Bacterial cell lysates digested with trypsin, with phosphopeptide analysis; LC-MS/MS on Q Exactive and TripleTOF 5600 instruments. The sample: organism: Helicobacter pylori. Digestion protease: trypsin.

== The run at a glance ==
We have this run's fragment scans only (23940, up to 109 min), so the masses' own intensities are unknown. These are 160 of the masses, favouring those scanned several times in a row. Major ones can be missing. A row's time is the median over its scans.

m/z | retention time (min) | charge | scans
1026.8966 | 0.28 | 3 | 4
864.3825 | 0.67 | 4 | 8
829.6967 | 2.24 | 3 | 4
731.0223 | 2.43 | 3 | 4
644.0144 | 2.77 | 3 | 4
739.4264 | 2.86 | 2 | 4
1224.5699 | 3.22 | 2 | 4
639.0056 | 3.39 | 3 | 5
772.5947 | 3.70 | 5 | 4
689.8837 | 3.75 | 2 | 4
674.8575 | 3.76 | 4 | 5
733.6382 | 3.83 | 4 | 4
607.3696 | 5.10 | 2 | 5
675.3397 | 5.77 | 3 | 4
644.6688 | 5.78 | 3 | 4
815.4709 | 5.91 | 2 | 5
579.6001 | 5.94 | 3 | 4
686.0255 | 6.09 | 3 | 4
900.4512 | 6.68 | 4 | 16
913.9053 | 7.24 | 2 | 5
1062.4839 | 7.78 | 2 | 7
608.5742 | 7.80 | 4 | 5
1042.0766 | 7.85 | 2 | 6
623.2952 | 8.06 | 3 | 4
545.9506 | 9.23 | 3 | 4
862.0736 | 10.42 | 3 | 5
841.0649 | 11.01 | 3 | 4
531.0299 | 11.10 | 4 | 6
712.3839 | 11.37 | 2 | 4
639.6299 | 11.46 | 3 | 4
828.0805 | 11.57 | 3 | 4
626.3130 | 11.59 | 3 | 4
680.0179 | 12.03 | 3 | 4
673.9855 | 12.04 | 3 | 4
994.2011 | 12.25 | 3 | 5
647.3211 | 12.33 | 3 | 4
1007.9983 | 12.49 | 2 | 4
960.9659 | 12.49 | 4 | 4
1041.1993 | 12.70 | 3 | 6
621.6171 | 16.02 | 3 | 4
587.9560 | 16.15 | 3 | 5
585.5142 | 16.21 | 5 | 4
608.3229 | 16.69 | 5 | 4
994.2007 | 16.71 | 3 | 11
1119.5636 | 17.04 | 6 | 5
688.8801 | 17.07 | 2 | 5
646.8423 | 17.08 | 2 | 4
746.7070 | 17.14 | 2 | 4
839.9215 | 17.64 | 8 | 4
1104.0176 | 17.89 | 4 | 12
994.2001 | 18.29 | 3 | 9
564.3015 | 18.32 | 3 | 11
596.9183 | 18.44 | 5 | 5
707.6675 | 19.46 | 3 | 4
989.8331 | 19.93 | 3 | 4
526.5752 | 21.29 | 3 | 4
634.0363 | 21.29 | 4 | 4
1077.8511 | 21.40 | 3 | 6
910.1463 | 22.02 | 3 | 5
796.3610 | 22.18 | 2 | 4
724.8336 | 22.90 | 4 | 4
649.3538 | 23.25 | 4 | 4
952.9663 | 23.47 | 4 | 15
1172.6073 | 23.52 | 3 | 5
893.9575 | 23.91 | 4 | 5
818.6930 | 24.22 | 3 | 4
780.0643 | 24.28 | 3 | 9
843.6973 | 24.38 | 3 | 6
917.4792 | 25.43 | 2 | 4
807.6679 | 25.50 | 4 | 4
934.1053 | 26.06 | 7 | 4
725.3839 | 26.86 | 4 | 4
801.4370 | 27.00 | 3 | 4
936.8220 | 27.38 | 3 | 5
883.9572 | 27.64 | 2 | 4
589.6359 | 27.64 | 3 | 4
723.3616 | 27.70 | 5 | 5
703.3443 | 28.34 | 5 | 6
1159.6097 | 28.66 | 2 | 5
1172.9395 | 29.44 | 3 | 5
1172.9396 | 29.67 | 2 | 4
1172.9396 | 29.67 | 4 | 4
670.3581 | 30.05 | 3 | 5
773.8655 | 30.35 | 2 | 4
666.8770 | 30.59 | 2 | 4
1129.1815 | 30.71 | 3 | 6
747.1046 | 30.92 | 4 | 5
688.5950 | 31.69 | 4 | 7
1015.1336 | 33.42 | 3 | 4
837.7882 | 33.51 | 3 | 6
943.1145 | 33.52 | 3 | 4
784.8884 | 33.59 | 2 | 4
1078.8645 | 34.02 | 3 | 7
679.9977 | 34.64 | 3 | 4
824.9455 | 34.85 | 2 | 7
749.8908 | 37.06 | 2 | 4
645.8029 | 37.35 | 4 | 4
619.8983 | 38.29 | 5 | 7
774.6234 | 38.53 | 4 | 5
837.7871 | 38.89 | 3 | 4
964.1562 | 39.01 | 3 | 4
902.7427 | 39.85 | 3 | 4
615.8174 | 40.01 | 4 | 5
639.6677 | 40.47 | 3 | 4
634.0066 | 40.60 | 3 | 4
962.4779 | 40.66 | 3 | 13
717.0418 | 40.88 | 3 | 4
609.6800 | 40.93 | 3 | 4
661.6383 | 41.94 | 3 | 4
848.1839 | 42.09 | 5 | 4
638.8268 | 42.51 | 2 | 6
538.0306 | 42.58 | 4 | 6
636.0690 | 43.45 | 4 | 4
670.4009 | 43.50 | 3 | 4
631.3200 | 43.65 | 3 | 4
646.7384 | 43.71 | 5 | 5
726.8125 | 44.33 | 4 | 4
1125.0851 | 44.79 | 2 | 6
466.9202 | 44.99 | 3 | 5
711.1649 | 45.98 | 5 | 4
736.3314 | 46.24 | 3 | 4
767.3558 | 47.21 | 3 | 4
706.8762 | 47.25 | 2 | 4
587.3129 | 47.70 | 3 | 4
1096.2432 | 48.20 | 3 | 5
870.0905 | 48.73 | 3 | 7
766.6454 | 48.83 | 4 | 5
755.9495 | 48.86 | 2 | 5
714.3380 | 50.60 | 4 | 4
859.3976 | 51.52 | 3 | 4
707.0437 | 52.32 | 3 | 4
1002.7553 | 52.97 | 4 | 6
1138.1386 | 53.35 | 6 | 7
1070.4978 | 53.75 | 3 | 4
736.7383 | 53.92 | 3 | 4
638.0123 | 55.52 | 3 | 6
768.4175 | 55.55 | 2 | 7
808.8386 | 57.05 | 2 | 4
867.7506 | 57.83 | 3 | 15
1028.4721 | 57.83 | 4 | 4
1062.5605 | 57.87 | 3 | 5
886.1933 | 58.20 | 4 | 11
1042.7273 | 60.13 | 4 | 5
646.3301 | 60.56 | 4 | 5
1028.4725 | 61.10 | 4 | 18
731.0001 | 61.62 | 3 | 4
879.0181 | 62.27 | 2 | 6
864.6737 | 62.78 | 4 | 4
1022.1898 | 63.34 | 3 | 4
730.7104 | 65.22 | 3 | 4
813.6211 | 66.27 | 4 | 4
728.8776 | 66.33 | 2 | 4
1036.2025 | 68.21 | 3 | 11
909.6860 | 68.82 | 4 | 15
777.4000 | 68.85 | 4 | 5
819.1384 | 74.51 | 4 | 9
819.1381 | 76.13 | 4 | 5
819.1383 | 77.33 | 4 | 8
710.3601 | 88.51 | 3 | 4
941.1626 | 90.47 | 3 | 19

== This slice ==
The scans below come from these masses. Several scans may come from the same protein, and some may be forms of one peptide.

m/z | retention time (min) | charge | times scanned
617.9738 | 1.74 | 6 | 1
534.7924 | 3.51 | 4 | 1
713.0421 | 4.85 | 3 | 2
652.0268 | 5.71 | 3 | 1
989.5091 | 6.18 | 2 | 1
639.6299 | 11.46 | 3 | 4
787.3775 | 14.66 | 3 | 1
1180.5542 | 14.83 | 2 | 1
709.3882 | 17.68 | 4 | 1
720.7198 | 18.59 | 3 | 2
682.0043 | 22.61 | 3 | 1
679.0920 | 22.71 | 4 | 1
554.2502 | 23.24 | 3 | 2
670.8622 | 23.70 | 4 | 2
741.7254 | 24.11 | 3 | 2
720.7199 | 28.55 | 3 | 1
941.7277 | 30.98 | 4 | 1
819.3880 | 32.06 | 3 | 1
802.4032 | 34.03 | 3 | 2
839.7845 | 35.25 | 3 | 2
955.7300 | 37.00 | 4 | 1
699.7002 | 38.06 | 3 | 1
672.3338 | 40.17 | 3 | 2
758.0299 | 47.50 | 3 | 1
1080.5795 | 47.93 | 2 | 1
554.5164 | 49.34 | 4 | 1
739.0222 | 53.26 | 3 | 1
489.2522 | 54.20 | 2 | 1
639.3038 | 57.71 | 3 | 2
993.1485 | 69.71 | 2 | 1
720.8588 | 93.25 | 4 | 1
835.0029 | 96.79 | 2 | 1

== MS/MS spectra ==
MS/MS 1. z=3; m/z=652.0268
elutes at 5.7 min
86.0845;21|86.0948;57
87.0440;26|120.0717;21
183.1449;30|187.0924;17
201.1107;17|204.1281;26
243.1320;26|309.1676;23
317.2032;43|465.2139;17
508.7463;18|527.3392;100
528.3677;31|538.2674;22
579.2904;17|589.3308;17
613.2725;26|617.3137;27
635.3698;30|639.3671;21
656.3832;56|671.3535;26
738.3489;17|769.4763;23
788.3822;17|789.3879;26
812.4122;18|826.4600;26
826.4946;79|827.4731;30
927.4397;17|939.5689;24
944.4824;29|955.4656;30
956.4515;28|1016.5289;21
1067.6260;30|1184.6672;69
Peaks accounted for:
y1 204.1281
y4 527.3392
y5 656.3832
y6 769.4763
y7 826.4946
y8 939.5689
y10 1067.6260
b6 617.3137
b8 788.3822
b10 944.4824
y5-NH3 639.3671
b10-NH3 927.4397
a6 589.3308
L/I immonium 86.0948
Proposed peptide: IALDFGNGVGALGLEPILK[Carbamidomethyl] (speculative, 35%)
From: Phospho-sugar mutase (BB451_06570, A0AB73QKW8), if the peptide is right

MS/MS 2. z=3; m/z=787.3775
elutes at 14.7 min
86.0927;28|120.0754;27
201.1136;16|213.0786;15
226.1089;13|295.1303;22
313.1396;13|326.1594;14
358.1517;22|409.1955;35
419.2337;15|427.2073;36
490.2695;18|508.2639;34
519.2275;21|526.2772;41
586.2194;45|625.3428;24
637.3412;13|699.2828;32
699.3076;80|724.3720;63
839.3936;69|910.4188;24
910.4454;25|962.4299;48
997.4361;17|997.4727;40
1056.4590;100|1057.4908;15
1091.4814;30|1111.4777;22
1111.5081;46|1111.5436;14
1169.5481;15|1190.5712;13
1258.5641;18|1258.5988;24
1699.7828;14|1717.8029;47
Peaks accounted for:
y3 419.2337
y4 490.2695
y5 637.3412
y6 724.3720
y7 839.3936
y8 910.4454
y9 997.4727
y10 1111.5081
y11 1258.5988
y16 1717.8029
y16-H2O 1699.7828
b4-H2O 427.2073
b5-H2O 526.2772
b6-H2O 625.3428
Proposed peptide: ETITVVPGASFFNSADSFAMIR (good, 90%)
From: Succinyl-CoA:3-ketoacid coenzyme A transferase subunit B (scoB, P56007)

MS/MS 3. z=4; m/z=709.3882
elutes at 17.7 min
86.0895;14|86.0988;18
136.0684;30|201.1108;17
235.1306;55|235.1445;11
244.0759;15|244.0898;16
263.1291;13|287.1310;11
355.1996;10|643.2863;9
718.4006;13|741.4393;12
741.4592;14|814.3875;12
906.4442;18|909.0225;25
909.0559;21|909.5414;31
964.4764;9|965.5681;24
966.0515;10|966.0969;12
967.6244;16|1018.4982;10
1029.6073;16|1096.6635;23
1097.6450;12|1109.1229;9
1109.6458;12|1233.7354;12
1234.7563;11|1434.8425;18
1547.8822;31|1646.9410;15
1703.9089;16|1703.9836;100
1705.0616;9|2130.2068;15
Peaks accounted for:
y6 741.4592
y8 967.6244
y9 1096.6635
y10 1233.7354
y13 1547.8822
y14 1646.9410
y15 1703.9836
y16^2 909.0225
y17^2 965.5681
y18^2 1029.6073
b10 1018.4982
a2 235.1445
int(GGE) 244.0898
int(SAQ) 287.1310
L/I immonium 86.0988
Proposed peptide: VYGGELSAQILGVISNHEILRPLVEK (good, 90%)
From: a variant or close relative of Formyltetrahydrofolate deformylase (purU, A0A238GWF1)

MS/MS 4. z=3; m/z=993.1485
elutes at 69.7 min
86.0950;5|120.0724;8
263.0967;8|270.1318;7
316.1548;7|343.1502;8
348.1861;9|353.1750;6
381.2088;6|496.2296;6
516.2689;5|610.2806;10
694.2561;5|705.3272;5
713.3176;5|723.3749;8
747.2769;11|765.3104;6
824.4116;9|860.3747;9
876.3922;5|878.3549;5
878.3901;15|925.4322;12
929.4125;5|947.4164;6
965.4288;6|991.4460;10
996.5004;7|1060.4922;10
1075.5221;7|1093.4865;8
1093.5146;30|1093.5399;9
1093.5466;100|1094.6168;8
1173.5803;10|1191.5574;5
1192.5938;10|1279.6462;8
Peaks accounted for:
y3 381.2088
y5 610.2806
y6 723.3749
y7 824.4116
y9 996.5004
y10 1093.5466
y12 1279.6462
b6 694.2561
b7 765.3104
b8 878.3901
y6-H2O^2 353.1750
y10-H2O 1075.5221
b8-H2O 860.3747
b10-H2O 1060.4922
b11-H2O 1173.5803
L/I immonium 86.0950
Proposed peptide: FDTDSQAIISLFVSSSSVPATTLNDYAK (good, 90%)
From: Acriflavin resistance protein (BB413_05725, A0A2A6XGJ0)

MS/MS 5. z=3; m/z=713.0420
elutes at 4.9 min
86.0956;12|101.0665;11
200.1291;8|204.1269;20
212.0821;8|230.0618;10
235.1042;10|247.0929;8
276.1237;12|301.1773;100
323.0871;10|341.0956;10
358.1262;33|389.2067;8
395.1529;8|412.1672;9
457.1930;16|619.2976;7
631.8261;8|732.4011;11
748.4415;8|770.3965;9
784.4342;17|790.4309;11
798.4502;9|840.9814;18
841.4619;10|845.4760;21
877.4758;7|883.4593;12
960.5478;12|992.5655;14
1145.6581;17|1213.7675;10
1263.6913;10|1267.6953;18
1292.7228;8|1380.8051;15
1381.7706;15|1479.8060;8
Peaks accounted for:
y11 1145.6581
y12 1292.7228
y14^2 784.4342
y15^2 840.9814
L/I immonium 86.0956
Proposed peptide: DNQVLFQFPHLGVDLIPGK (tentative, 60%)
From: a variant or close relative of M23 family metallopeptidase (HGK51_02005, A0ABD7CCB7), if the peptide is right

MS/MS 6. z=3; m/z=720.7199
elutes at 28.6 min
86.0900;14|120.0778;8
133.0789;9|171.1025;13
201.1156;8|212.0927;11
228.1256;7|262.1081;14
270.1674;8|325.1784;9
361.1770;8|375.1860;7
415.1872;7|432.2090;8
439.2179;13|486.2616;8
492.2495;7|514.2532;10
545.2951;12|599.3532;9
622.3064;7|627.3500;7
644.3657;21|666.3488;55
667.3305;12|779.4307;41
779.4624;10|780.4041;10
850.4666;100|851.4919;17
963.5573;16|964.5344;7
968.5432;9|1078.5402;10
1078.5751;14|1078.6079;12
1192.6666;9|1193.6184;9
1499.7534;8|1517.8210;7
Peaks accounted for:
y5 666.3488
y6 779.4307
y7 850.4666
y8 963.5573
b6 644.3657
y13-NH3 1499.7534
int(PDLNNL) 667.3305
F immonium 120.0778
Proposed peptide: VAVFNLPDLNNLAITNYIR (good, 85%)
From: Cag pathogenicity island protein (cagA, Q8KZH6) (or a close relative)

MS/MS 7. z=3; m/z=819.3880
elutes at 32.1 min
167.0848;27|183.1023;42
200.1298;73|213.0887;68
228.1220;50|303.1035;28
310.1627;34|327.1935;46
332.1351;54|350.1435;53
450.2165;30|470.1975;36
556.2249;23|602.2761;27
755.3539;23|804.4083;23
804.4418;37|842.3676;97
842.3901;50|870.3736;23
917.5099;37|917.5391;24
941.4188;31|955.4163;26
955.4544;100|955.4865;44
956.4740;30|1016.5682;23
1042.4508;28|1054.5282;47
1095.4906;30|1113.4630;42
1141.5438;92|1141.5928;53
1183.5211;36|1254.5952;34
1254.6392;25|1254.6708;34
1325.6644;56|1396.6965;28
Peaks accounted for:
y10 1141.5928
y11 1254.6708
b2 213.0887
y17-NH3^2 956.4740
b10-H2O 1113.4630
Proposed peptide: DPLDSMAQLC[Carbamidomethyl]ALYKQAAFSAQK (tentative, 60%)
From: a variant or close relative of Hydroxyethylthiazole kinase (thiM, O25516), if the peptide is right

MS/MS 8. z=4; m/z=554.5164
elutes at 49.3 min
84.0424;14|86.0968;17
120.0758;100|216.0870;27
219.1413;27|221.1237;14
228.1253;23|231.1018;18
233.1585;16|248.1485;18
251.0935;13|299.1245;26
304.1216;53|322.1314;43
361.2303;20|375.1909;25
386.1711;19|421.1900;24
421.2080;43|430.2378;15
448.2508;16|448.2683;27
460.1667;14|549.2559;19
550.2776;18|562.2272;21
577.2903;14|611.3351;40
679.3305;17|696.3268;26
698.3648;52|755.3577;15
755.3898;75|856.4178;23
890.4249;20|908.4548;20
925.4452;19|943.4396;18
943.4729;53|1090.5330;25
Peaks accounted for:
y4 448.2683
y5 611.3351
y6 698.3648
y7 755.3898
y8 856.4178
y9 943.4729
y10 1090.5330
b3 322.1314
b4 421.2080
b5 549.2559
b6 696.3268
y9-H2O 925.4452
b3-H2O 304.1216
precursor-NH3^4 550.2776
Q-NH3 immonium 84.0424
L/I immonium 86.0968
Proposed peptide: SSFVQFLTNTFSTGSYSLTK (good, 90%)
From: a variant or close relative of Cag pathogenicity island protein (cagA, Q8KZH6)

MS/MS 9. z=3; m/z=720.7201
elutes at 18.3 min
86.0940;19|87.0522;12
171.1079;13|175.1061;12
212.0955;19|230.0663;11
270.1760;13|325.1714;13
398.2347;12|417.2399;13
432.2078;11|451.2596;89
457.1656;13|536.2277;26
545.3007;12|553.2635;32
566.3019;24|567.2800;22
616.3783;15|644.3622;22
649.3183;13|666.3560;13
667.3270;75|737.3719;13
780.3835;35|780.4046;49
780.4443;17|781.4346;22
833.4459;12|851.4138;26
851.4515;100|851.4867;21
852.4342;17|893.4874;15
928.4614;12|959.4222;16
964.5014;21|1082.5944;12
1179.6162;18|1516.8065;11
Peaks accounted for:
y3 451.2596
y4 566.3019
y5 667.3270
y6 780.4046
y7 851.4515
y13 1516.8065
b3 270.1760
b4 417.2399
b10 1082.5944
y5-H2O 649.3183
y5-H2O^2 325.1714
y7-H2O 833.4459
y11-H2O^2 644.3622
b11-NH3 1179.6162
int(PNLNNL) 666.3560
L/I immonium 86.0940
Proposed peptide: VAVFNLPNLNNLAITN[Deamidated]YIR (tentative, 60%) or VAVFNLPNLNNLAITN[Deamidated]YLR (speculative, 30%)
Leucine and isoleucine cannot be told apart here.
From: Cag pathogenicity island protein (cagA, Q8KZH6)

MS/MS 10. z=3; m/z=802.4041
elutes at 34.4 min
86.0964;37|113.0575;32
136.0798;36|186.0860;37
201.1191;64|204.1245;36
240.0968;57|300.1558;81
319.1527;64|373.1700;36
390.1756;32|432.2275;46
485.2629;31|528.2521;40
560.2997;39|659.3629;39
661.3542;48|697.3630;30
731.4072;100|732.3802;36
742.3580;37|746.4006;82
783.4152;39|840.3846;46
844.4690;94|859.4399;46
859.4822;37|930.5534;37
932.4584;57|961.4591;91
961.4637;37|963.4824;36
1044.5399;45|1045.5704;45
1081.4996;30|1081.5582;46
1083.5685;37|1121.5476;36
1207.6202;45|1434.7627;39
Peaks accounted for:
y5 560.2997
y6 659.3629
y7 746.4006
y8 859.4822
y11 1207.6202
y13 1434.7627
b2 186.0860
y3-NH3 373.1700
b3-NH3 240.0968
b10-H2O 840.3846
L/I immonium 86.0964
Proposed peptide: NAASLSADGALNLYNALSVAVNEK (good, 90%)
From: Probable L-asparaginase (ECC12_03450, A0A438PV41)

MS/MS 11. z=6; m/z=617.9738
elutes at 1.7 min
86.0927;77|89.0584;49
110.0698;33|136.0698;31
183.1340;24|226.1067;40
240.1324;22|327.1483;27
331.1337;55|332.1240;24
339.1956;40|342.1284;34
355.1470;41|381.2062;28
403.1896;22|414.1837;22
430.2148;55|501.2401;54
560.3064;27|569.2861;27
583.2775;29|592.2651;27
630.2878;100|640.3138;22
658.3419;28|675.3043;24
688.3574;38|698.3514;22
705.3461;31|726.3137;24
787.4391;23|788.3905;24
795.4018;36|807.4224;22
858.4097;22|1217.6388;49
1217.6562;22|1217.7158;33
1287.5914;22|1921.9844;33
Peaks accounted for:
y4 560.3064
y6 787.4391
y10 1217.6562
y16 1921.9844
b3 430.2148
b4 501.2401
b5 630.2878
b7 858.4097
int(PDE) 342.1284
int(PDEIH) 592.2651
int(PDEIHL) 705.3461
L/I immonium 86.0927
H immonium 110.0698
Proposed peptide: [Carbamidomethyl]-IC[Carbamidomethyl]VAEVEEIVPAGELDPDEIHLPGIYVQHIYK (tentative, 40%)
From: Succinyl-CoA:3-ketoacid coenzyme A transferase subunit A (scoA, Q9ZLE3), if the peptide is right

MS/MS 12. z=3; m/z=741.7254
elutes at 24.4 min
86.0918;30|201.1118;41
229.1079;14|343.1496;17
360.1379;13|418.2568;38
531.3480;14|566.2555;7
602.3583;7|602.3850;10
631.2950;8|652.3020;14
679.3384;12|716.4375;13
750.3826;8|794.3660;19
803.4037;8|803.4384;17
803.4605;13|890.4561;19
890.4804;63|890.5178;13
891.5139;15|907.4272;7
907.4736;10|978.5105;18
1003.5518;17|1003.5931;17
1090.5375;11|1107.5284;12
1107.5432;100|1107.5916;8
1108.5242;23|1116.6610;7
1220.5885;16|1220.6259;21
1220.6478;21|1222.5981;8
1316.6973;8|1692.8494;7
Peaks accounted for:
y5 531.3480
y6 602.3850
y7 716.4375
y8 803.4605
y9 890.4804
y10 1003.5931
y11 1116.6610
b7 794.3660
b8 907.4736
b9 978.5105
b10 1107.5432
b11 1220.6259
b16 1692.8494
b12-NH3 1316.6973
Proposed peptide: DLNLSNHIAEILSSNAISALK (firm, 99%)
From: a variant or close relative of tRNA hydroxylation protein P (trhP, P56113)

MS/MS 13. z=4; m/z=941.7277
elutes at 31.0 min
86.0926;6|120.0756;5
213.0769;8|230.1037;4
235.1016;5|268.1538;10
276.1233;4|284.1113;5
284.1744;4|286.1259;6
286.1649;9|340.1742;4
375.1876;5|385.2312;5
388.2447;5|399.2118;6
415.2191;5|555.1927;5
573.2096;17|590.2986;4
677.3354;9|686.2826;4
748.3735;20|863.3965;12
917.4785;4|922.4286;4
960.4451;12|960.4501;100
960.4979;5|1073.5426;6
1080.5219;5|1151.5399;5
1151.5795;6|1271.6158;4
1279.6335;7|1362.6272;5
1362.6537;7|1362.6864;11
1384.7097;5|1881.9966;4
Peaks accounted for:
y3 388.2447
y5 590.2986
y6 677.3354
y7 748.3735
y8 863.3965
y9 960.4501
y10 1073.5426
b10-H2O 1080.5219
int(PDASSD) 573.2096
L/I immonium 86.0926
Proposed peptide: VSVVFQSFGFVPIETPHLEYAETLLPDASSDIQK (tentative, 50%) or VSVVFQSFGFVPIETPHLEYAQTLLPDASSDIQK via the M+1 peak (speculative, 5%)
More than one sequence is compatible with the scan.
From: Histidine--tRNA ligase (hisS, P56455) (or a close relative), if the peptide is right

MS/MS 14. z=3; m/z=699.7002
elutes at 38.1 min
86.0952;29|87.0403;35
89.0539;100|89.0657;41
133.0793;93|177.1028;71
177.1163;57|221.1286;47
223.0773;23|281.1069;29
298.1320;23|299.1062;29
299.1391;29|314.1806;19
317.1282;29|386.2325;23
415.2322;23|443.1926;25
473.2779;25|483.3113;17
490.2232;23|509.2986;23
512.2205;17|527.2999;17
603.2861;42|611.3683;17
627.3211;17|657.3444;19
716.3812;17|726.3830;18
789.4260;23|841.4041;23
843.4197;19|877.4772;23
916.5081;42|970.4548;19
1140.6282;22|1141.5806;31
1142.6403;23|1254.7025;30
Peaks accounted for:
y5 603.2861
y6 716.3812
b4^2 221.1286
b10^2 527.2999
b12^2 627.3211
L/I immonium 86.0952
Proposed peptide: RIGNLNQAVSEAKIGHFDK (tentative, 50%)
From: a variant or close relative of Cag pathogenicity island protein (cagA, Q8KZH6), if the peptide is right

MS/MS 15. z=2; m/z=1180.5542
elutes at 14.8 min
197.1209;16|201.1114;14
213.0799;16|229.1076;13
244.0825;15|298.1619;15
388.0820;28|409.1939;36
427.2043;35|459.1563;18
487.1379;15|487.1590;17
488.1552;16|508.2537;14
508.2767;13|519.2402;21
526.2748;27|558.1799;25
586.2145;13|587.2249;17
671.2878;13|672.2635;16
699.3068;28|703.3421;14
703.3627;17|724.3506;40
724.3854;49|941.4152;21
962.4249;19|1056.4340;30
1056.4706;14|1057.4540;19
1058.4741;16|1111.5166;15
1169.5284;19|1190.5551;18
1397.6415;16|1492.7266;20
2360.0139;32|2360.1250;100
Peaks accounted for:
y6 724.3854
y10 1111.5166
y12^2 703.3421
Proposed peptide: ETITVVPGASFFNSADSFAMIR (tentative, 60%)
From: Succinyl-CoA:3-ketoacid coenzyme A transferase subunit B (scoB, P56007), if the peptide is right

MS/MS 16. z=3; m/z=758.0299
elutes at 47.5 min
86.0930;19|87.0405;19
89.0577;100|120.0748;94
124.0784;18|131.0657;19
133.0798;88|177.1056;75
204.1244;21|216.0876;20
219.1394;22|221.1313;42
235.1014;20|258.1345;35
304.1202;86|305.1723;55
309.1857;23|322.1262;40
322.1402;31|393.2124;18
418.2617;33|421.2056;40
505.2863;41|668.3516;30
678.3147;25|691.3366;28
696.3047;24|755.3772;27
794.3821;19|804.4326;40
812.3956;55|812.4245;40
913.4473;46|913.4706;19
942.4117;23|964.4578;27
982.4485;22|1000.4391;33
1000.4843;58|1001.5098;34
Peaks accounted for:
y4 505.2863
y5 668.3516
y6 755.3772
y7 812.3956
y8 913.4473
y9 1000.4843
b3 322.1402
b4 421.2056
y2-NH3^2 131.0657
y7-H2O 794.3821
y9-H2O 982.4485
b6-H2O 678.3147
a4 393.2124
Proposed peptide: SSFVQFLTNTFSTGSYNLMK (good, 90%)
From: a variant or close relative of Cag pathogenicity island protein (cagA, Q8KZH6)

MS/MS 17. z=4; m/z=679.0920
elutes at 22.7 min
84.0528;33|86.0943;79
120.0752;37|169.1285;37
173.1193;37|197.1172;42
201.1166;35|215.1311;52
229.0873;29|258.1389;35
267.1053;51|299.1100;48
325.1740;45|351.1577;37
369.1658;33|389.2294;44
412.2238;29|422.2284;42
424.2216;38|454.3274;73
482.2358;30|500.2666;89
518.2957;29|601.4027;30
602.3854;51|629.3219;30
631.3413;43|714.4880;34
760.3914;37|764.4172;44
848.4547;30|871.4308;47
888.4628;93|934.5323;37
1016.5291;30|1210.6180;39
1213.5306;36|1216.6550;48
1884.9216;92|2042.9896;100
Peaks accounted for:
y7 888.4628
y8 1016.5291
y10 1216.6550
y15^2 848.4547
b5 500.2666
y7-NH3 871.4308
b6-H2O 629.3219
L/I immonium 86.0943
Proposed peptide: EISGIFLSNGPGDPLSLQQEIEEIK (tentative, 60%)
From: Carbamoyl phosphate synthase small chain (carA, A0ABD7CDD1), if the peptide is right

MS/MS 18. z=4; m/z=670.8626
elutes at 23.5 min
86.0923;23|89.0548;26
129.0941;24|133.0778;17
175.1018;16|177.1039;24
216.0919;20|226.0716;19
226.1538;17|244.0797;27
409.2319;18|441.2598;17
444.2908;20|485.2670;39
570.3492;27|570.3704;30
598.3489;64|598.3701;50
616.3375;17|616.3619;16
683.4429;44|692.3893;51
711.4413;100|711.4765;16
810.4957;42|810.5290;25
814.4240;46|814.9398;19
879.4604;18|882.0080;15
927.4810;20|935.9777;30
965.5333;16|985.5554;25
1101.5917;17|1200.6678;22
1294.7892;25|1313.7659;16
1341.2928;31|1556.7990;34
Peaks accounted for: none
Proposed peptide: not identified

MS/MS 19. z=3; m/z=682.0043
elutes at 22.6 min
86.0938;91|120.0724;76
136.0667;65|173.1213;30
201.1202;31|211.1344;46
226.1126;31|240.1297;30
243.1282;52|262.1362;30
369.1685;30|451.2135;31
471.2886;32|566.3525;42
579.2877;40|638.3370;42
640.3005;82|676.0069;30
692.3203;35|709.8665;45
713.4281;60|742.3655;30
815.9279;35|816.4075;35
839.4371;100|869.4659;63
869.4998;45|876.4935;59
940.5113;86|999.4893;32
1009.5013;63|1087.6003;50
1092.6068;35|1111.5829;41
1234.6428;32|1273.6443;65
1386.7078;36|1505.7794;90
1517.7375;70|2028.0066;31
Peaks accounted for:
y5 638.3370
y8 1009.5013
y10 1273.6443
y11 1386.7078
y12 1517.7375
y13^2 815.9279
b6-H2O 640.3005
precursor-H2O^3 676.0069
L/I immonium 86.0938
Proposed peptide: QDGLLMIYTLEESFEKK (fair, 75%)
From: Oxidoreductase (AA973_04290, A0A1A9HB94), if the peptide is right

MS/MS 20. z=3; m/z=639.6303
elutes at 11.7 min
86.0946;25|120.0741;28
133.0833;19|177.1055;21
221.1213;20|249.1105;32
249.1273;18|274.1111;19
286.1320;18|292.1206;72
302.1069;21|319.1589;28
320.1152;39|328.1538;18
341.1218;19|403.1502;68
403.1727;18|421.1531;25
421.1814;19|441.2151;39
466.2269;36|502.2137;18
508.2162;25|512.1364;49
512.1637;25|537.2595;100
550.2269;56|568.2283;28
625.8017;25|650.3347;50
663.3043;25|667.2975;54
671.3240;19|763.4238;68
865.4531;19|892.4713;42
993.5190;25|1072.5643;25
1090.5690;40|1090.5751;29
Peaks accounted for:
y4 537.2595
y6 763.4238
y7 892.4713
y8 993.5190
L/I immonium 86.0946
Proposed peptide: DDNPQEPKTEIIENFK (good, 85%)
From: site-specific DNA-methyltransferase (adenine-specific) (AA973_06740, A0A1A9H9W2)

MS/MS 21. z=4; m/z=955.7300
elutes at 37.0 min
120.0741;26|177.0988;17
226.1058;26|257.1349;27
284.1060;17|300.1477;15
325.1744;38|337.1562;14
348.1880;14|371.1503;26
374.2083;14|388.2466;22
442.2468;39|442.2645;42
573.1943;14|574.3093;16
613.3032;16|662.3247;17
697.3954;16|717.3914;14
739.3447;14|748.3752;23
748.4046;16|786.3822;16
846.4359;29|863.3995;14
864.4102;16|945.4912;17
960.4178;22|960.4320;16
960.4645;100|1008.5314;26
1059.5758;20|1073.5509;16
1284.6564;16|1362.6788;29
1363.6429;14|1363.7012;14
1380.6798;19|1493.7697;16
Peaks accounted for:
y7 748.3752
y8 863.3995
y9 960.4645
y10 1073.5509
b4 442.2645
b6 717.3914
b9 1008.5314
Proposed peptide: [Carbamidomethyl]-VSVVFQSFGFVPIETPHLEYAQTLLPDASSDIQK (tentative, 40%)
From: Histidine--tRNA ligase (hisS, P56455), if the peptide is right

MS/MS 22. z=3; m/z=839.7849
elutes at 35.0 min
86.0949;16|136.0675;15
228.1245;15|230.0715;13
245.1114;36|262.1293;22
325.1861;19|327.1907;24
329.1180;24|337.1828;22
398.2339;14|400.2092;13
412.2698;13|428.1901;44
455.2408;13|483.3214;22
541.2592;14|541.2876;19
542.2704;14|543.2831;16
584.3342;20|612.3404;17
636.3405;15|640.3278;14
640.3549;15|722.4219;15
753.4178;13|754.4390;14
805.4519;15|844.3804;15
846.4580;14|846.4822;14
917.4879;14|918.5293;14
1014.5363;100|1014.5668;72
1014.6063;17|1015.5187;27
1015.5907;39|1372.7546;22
Peaks accounted for:
y7 846.4822
y9 1014.5668
y13 1372.7546
b8 722.4219
y2-NH3 245.1114
L/I immonium 86.0949
Proposed peptide: GVIGLAPNLFYGTSIPAC[Carbamidomethyl]VIVLDK (tentative, 60%)
From: site-specific DNA-methyltransferase (adenine-specific) (hsdM_1, A0AAD1D9M5), if the peptide is right

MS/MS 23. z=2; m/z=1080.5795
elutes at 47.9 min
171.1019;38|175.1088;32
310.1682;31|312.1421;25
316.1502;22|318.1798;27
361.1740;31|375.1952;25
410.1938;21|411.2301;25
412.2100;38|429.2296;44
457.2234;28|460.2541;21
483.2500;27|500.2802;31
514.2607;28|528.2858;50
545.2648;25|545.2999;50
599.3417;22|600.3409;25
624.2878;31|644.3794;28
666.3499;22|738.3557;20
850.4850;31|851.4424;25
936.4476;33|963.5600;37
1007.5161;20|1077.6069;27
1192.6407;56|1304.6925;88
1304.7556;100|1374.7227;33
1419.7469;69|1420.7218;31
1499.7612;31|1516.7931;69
Same neutral mass as scan 6, in a different charge state, but 19 min later. The peaks in common include that scan's b6, y5, y7 and y8.
Peaks accounted for:
y5 666.3499
y7 850.4850
y8 963.5600
y9 1077.6069
y11 1304.7556
y12 1419.7469
y13 1516.7931
b6 644.3794
y13-NH3 1499.7612
b5-NH3 514.2607
int(AVF) 318.1798
Proposed peptide: VAVFNLPDLNNLAITNYIR (good, 90%)
From: Cag pathogenicity island protein (cagA, Q8KZH6) (or a close relative)

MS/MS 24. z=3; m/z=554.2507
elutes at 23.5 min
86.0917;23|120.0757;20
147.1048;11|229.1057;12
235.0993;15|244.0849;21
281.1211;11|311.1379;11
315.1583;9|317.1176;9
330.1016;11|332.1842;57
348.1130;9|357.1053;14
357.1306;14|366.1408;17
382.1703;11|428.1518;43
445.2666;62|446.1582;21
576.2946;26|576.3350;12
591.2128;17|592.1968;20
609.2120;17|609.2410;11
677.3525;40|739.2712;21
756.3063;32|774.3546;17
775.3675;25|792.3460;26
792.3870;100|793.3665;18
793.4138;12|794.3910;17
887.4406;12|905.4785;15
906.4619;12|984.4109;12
Peaks accounted for:
y6 677.3525
y7 792.3870
y8 905.4785
b5 609.2410
b6 756.3063
b8 984.4109
y7-NH3 775.3675
b4-H2O 428.1518
b5-H2O 591.2128
b5-NH3 592.1968
b6-NH3 739.2712
Proposed peptide: ENMAYFIDTMLGQK (good, 90%)
From: Lipoprotein (HGK51_00405, A0ABD7CBN2)

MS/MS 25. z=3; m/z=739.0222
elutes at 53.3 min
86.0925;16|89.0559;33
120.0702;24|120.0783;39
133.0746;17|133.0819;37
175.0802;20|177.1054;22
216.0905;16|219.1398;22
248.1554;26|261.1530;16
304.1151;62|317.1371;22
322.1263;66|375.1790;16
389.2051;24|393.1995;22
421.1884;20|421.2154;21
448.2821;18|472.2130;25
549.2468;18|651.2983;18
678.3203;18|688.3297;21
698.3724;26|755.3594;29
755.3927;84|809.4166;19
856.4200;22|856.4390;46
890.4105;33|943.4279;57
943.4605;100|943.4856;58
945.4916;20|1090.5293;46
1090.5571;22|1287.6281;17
Same neutral mass as scan 8, in a different charge state, but 4 min later. Shared peaks include that scan's b4, y6, y7, y9 and y10.
Peaks accounted for:
y4 448.2821
y6 698.3724
y7 755.3927
y8 856.4390
y9 943.4856
y10 1090.5293
b4 421.2154
b7 809.4166
y12-H2O 1287.6281
b6-H2O 678.3203
F immonium 120.0783
Proposed peptide: SSFVQFLTNTFSTGSYSLTK (good, 90%)
From: a variant or close relative of Cag pathogenicity island protein (cagA, Q8KZH6)

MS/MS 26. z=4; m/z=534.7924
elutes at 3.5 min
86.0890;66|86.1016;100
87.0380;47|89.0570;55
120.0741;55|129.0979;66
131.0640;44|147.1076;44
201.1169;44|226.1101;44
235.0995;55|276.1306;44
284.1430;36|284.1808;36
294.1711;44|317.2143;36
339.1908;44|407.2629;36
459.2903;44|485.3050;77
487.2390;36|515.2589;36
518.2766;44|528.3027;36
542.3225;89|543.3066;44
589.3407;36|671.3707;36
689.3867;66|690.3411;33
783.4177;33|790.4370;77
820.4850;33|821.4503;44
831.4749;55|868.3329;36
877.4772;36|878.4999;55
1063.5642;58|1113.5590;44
Peaks accounted for:
y3 317.2143
y5 485.3050
y6 542.3225
y7 689.3867
y8 790.4370
b9 877.4772
b10 1063.5642
y11-H2O^2 528.3027
y17-NH3^2 821.4503
b7-NH3 690.3411
Proposed peptide: NLIHATGLGWLGITFGPAIGK (good, 90%)
From: Oxidoreductase (AA973_04290, A0A1A9HB94)

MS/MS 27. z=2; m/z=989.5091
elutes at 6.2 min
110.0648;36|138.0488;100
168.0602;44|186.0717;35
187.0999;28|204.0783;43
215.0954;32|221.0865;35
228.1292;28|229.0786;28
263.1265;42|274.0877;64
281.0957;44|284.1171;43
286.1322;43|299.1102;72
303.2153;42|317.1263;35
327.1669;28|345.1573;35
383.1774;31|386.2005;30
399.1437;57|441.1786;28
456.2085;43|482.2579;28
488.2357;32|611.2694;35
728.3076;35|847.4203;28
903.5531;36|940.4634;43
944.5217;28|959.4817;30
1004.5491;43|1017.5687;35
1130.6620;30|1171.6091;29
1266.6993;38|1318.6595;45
Peaks accounted for: none
Proposed peptide: none found

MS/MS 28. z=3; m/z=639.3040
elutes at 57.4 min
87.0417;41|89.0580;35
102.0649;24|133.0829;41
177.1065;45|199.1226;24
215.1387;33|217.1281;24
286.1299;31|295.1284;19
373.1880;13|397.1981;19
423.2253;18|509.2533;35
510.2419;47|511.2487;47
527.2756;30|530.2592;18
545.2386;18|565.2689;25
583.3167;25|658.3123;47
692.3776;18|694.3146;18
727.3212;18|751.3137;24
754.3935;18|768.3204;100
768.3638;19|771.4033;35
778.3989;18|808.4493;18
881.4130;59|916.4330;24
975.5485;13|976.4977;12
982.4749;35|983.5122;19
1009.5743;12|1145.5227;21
Peaks accounted for:
y3 423.2253
y4 510.2419
y6 768.3204
y7 881.4130
y8 982.4749
y9 1145.5227
b5 527.2756
b6 658.3123
b7 771.4033
y6-NH3 751.3137
b8-H2O 916.4330
Proposed peptide: QDGLLMIYTLEESFEK (good, 90%)
From: Oxidoreductase (AA973_04290, A0A1A9HB94)

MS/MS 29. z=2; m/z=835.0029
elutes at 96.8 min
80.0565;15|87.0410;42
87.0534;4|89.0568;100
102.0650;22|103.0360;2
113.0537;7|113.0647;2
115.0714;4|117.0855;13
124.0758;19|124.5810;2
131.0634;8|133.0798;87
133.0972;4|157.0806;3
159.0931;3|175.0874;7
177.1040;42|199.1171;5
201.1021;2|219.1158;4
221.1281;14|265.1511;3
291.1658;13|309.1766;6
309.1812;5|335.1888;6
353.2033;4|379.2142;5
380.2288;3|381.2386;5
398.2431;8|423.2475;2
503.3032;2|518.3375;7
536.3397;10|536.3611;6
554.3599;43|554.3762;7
Peaks accounted for: none
Proposed peptide: no confident match

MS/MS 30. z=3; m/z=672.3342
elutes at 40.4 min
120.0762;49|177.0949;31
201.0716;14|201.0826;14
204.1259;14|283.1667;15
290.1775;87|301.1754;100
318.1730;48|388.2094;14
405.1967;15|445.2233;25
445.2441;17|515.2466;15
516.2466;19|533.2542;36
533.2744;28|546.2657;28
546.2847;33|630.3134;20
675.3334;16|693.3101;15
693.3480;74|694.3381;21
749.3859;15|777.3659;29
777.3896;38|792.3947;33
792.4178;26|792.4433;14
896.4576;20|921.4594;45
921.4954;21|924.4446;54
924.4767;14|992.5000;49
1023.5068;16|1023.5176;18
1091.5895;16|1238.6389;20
Peaks accounted for:
y4 546.2847
b9-H2O 1023.5176
Proposed peptide: HGFKQTQTLIAEDELER (speculative, 25%)

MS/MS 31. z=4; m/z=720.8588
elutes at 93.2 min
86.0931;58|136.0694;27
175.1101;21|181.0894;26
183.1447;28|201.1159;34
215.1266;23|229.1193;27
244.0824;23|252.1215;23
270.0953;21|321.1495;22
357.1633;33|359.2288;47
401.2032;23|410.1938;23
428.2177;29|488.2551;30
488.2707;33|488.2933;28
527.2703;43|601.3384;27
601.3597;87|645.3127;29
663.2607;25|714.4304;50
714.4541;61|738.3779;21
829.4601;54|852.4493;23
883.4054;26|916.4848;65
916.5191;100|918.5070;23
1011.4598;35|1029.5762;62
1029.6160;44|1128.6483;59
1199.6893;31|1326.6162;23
Peaks accounted for:
y3 359.2288
y4 488.2707
y5 601.3597
y6 714.4541
y7 829.4601
y8 916.5191
y9 1029.5762
y10 1128.6483
y11 1199.6893
b8 883.4054
b10 1011.4598
b6-H2O 645.3127
L/I immonium 86.0931
Proposed peptide: VGETLYYGAGAGGEPTASAVISDIIEIAR (good, 90%)
From: Homoserine dehydrogenase (hom, Q9ZL20)

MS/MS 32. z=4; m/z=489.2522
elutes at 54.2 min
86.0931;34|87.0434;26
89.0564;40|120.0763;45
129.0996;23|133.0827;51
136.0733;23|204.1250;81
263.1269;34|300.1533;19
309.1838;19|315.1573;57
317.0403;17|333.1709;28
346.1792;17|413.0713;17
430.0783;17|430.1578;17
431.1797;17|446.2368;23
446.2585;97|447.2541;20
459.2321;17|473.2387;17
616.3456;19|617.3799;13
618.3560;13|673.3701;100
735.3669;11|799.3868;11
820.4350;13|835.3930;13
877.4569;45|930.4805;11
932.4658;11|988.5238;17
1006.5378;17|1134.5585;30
Peaks accounted for:
y3 333.1709
y4 446.2585
y10 1006.5378
b10 1134.5585
y10-H2O 988.5238
b3-H2O 346.1792
b8-H2O 930.4805
int(LEG) 300.1533
Y immonium 136.0733
Proposed peptide: YVTLQETLEGFGGILEGK (speculative, 35%)
From: ATP synthase subunit beta (atpD, Q9ZK81), if the peptide is right

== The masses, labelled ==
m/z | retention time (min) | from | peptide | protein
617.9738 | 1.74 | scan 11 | [Carbamidomethyl]-IC[Carbamidomethyl]VAEVEEIVPAGELDPDEIHLPGIYVQHIYK (only a guess) | scoA, if the peptide is right
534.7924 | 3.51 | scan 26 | NLIHATGLGWLGITFGPAIGK | Oxidoreductase (A0A1A9HB94)
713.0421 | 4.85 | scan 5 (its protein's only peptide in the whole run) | DNQVLFQFPHLGVDLIPGK (uncertain) | a variant or close relative of M23 family metallopeptidase (A0ABD7CCB7), if the peptide is right (rests on one peptide)
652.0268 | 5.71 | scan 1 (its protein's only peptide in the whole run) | IALDFGNGVGALGLEPILK[Carbamidomethyl] (only a guess) | Phospho-sugar mutase (A0AB73QKW8), if the peptide is right (rests on one peptide)
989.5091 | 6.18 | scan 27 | unknown | -
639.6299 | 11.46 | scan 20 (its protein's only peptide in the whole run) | DDNPQEPKTEIIENFK | site-specific DNA-methyltransferase (adenine-specific) (A0A1A9H9W2) (rests on one peptide)
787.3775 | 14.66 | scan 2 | ETITVVPGASFFNSADSFAMIR | scoB
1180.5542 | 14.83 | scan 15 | ETITVVPGASFFNSADSFAMIR (uncertain) | scoB, if the peptide is right
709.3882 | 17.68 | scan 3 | VYGGELSAQILGVISNHEILRPLVEK | a variant or close relative of purU
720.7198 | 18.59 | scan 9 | VAVFNLPNLNNLAITN[Deamidated]YIR (I or L uncertain) | cagA
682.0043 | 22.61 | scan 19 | QDGLLMIYTLEESFEKK (uncertain) | Oxidoreductase (A0A1A9HB94), if the peptide is right
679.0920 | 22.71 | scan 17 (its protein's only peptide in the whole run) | EISGIFLSNGPGDPLSLQQEIEEIK (uncertain) | carA, if the peptide is right (rests on one peptide)
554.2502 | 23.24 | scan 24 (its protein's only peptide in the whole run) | ENMAYFIDTMLGQK | Lipoprotein (A0ABD7CBN2) (rests on one peptide)
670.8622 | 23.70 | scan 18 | unknown | -
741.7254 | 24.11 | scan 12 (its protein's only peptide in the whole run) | DLNLSNHIAEILSSNAISALK | a variant or close relative of trhP (rests on one peptide)
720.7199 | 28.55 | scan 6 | VAVFNLPDLNNLAITNYIR | cagA (or a close relative)
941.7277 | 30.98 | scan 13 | VSVVFQSFGFVPIETPHLEYAETLLPDASSDIQK (uncertain) | hisS (or a close relative), if the peptide is right
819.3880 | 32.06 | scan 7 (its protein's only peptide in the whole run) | DPLDSMAQLC[Carbamidomethyl]ALYKQAAFSAQK (uncertain) | a variant or close relative of thiM, if the peptide is right (rests on one peptide)
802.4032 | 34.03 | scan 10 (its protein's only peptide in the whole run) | NAASLSADGALNLYNALSVAVNEK | Probable L-asparaginase (A0A438PV41) (rests on one peptide)
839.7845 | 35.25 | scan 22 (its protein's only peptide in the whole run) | GVIGLAPNLFYGTSIPAC[Carbamidomethyl]VIVLDK (uncertain) | site-specific DNA-methyltransferase (adenine-specific) (A0AAD1D9M5), if the peptide is right (rests on one peptide)
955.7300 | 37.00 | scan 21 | [Carbamidomethyl]-VSVVFQSFGFVPIETPHLEYAQTLLPDASSDIQK (only a guess) | hisS, if the peptide is right
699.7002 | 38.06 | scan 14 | RIGNLNQAVSEAKIGHFDK (only a guess) | a variant or close relative of cagA, if the peptide is right
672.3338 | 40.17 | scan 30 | HGFKQTQTLIAEDELER (only a guess) | -
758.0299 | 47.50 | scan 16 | SSFVQFLTNTFSTGSYNLMK | a variant or close relative of cagA
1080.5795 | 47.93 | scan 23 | VAVFNLPDLNNLAITNYIR | cagA (or a close relative)
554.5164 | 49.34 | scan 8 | SSFVQFLTNTFSTGSYSLTK | a variant or close relative of cagA
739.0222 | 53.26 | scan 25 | SSFVQFLTNTFSTGSYSLTK | a variant or close relative of cagA
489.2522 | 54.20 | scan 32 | YVTLQETLEGFGGILEGK (only a guess) | atpD, if the peptide is right
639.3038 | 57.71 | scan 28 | QDGLLMIYTLEESFEK | Oxidoreductase (A0A1A9HB94)
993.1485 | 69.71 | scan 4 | FDTDSQAIISLFVSSSSVPATTLNDYAK | Acriflavin resistance protein (A0A2A6XGJ0)
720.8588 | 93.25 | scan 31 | VGETLYYGAGAGGEPTASAVISDIIEIAR | hom
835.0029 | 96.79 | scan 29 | unknown | -

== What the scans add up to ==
- Scans 6, 8, 9, 16, 23 and 25: 4 peptides of Cag pathogenicity island protein (cagA, Q8KZH6) or of its close relatives. Scan 14 may belong here too.
- Scans 26 and 28: 2 peptides of Oxidoreductase (AA973_04290, A0A1A9HB94). These scans cover residues 134-149 and 364-384 of its 410 residues. Scan 19 may belong here too.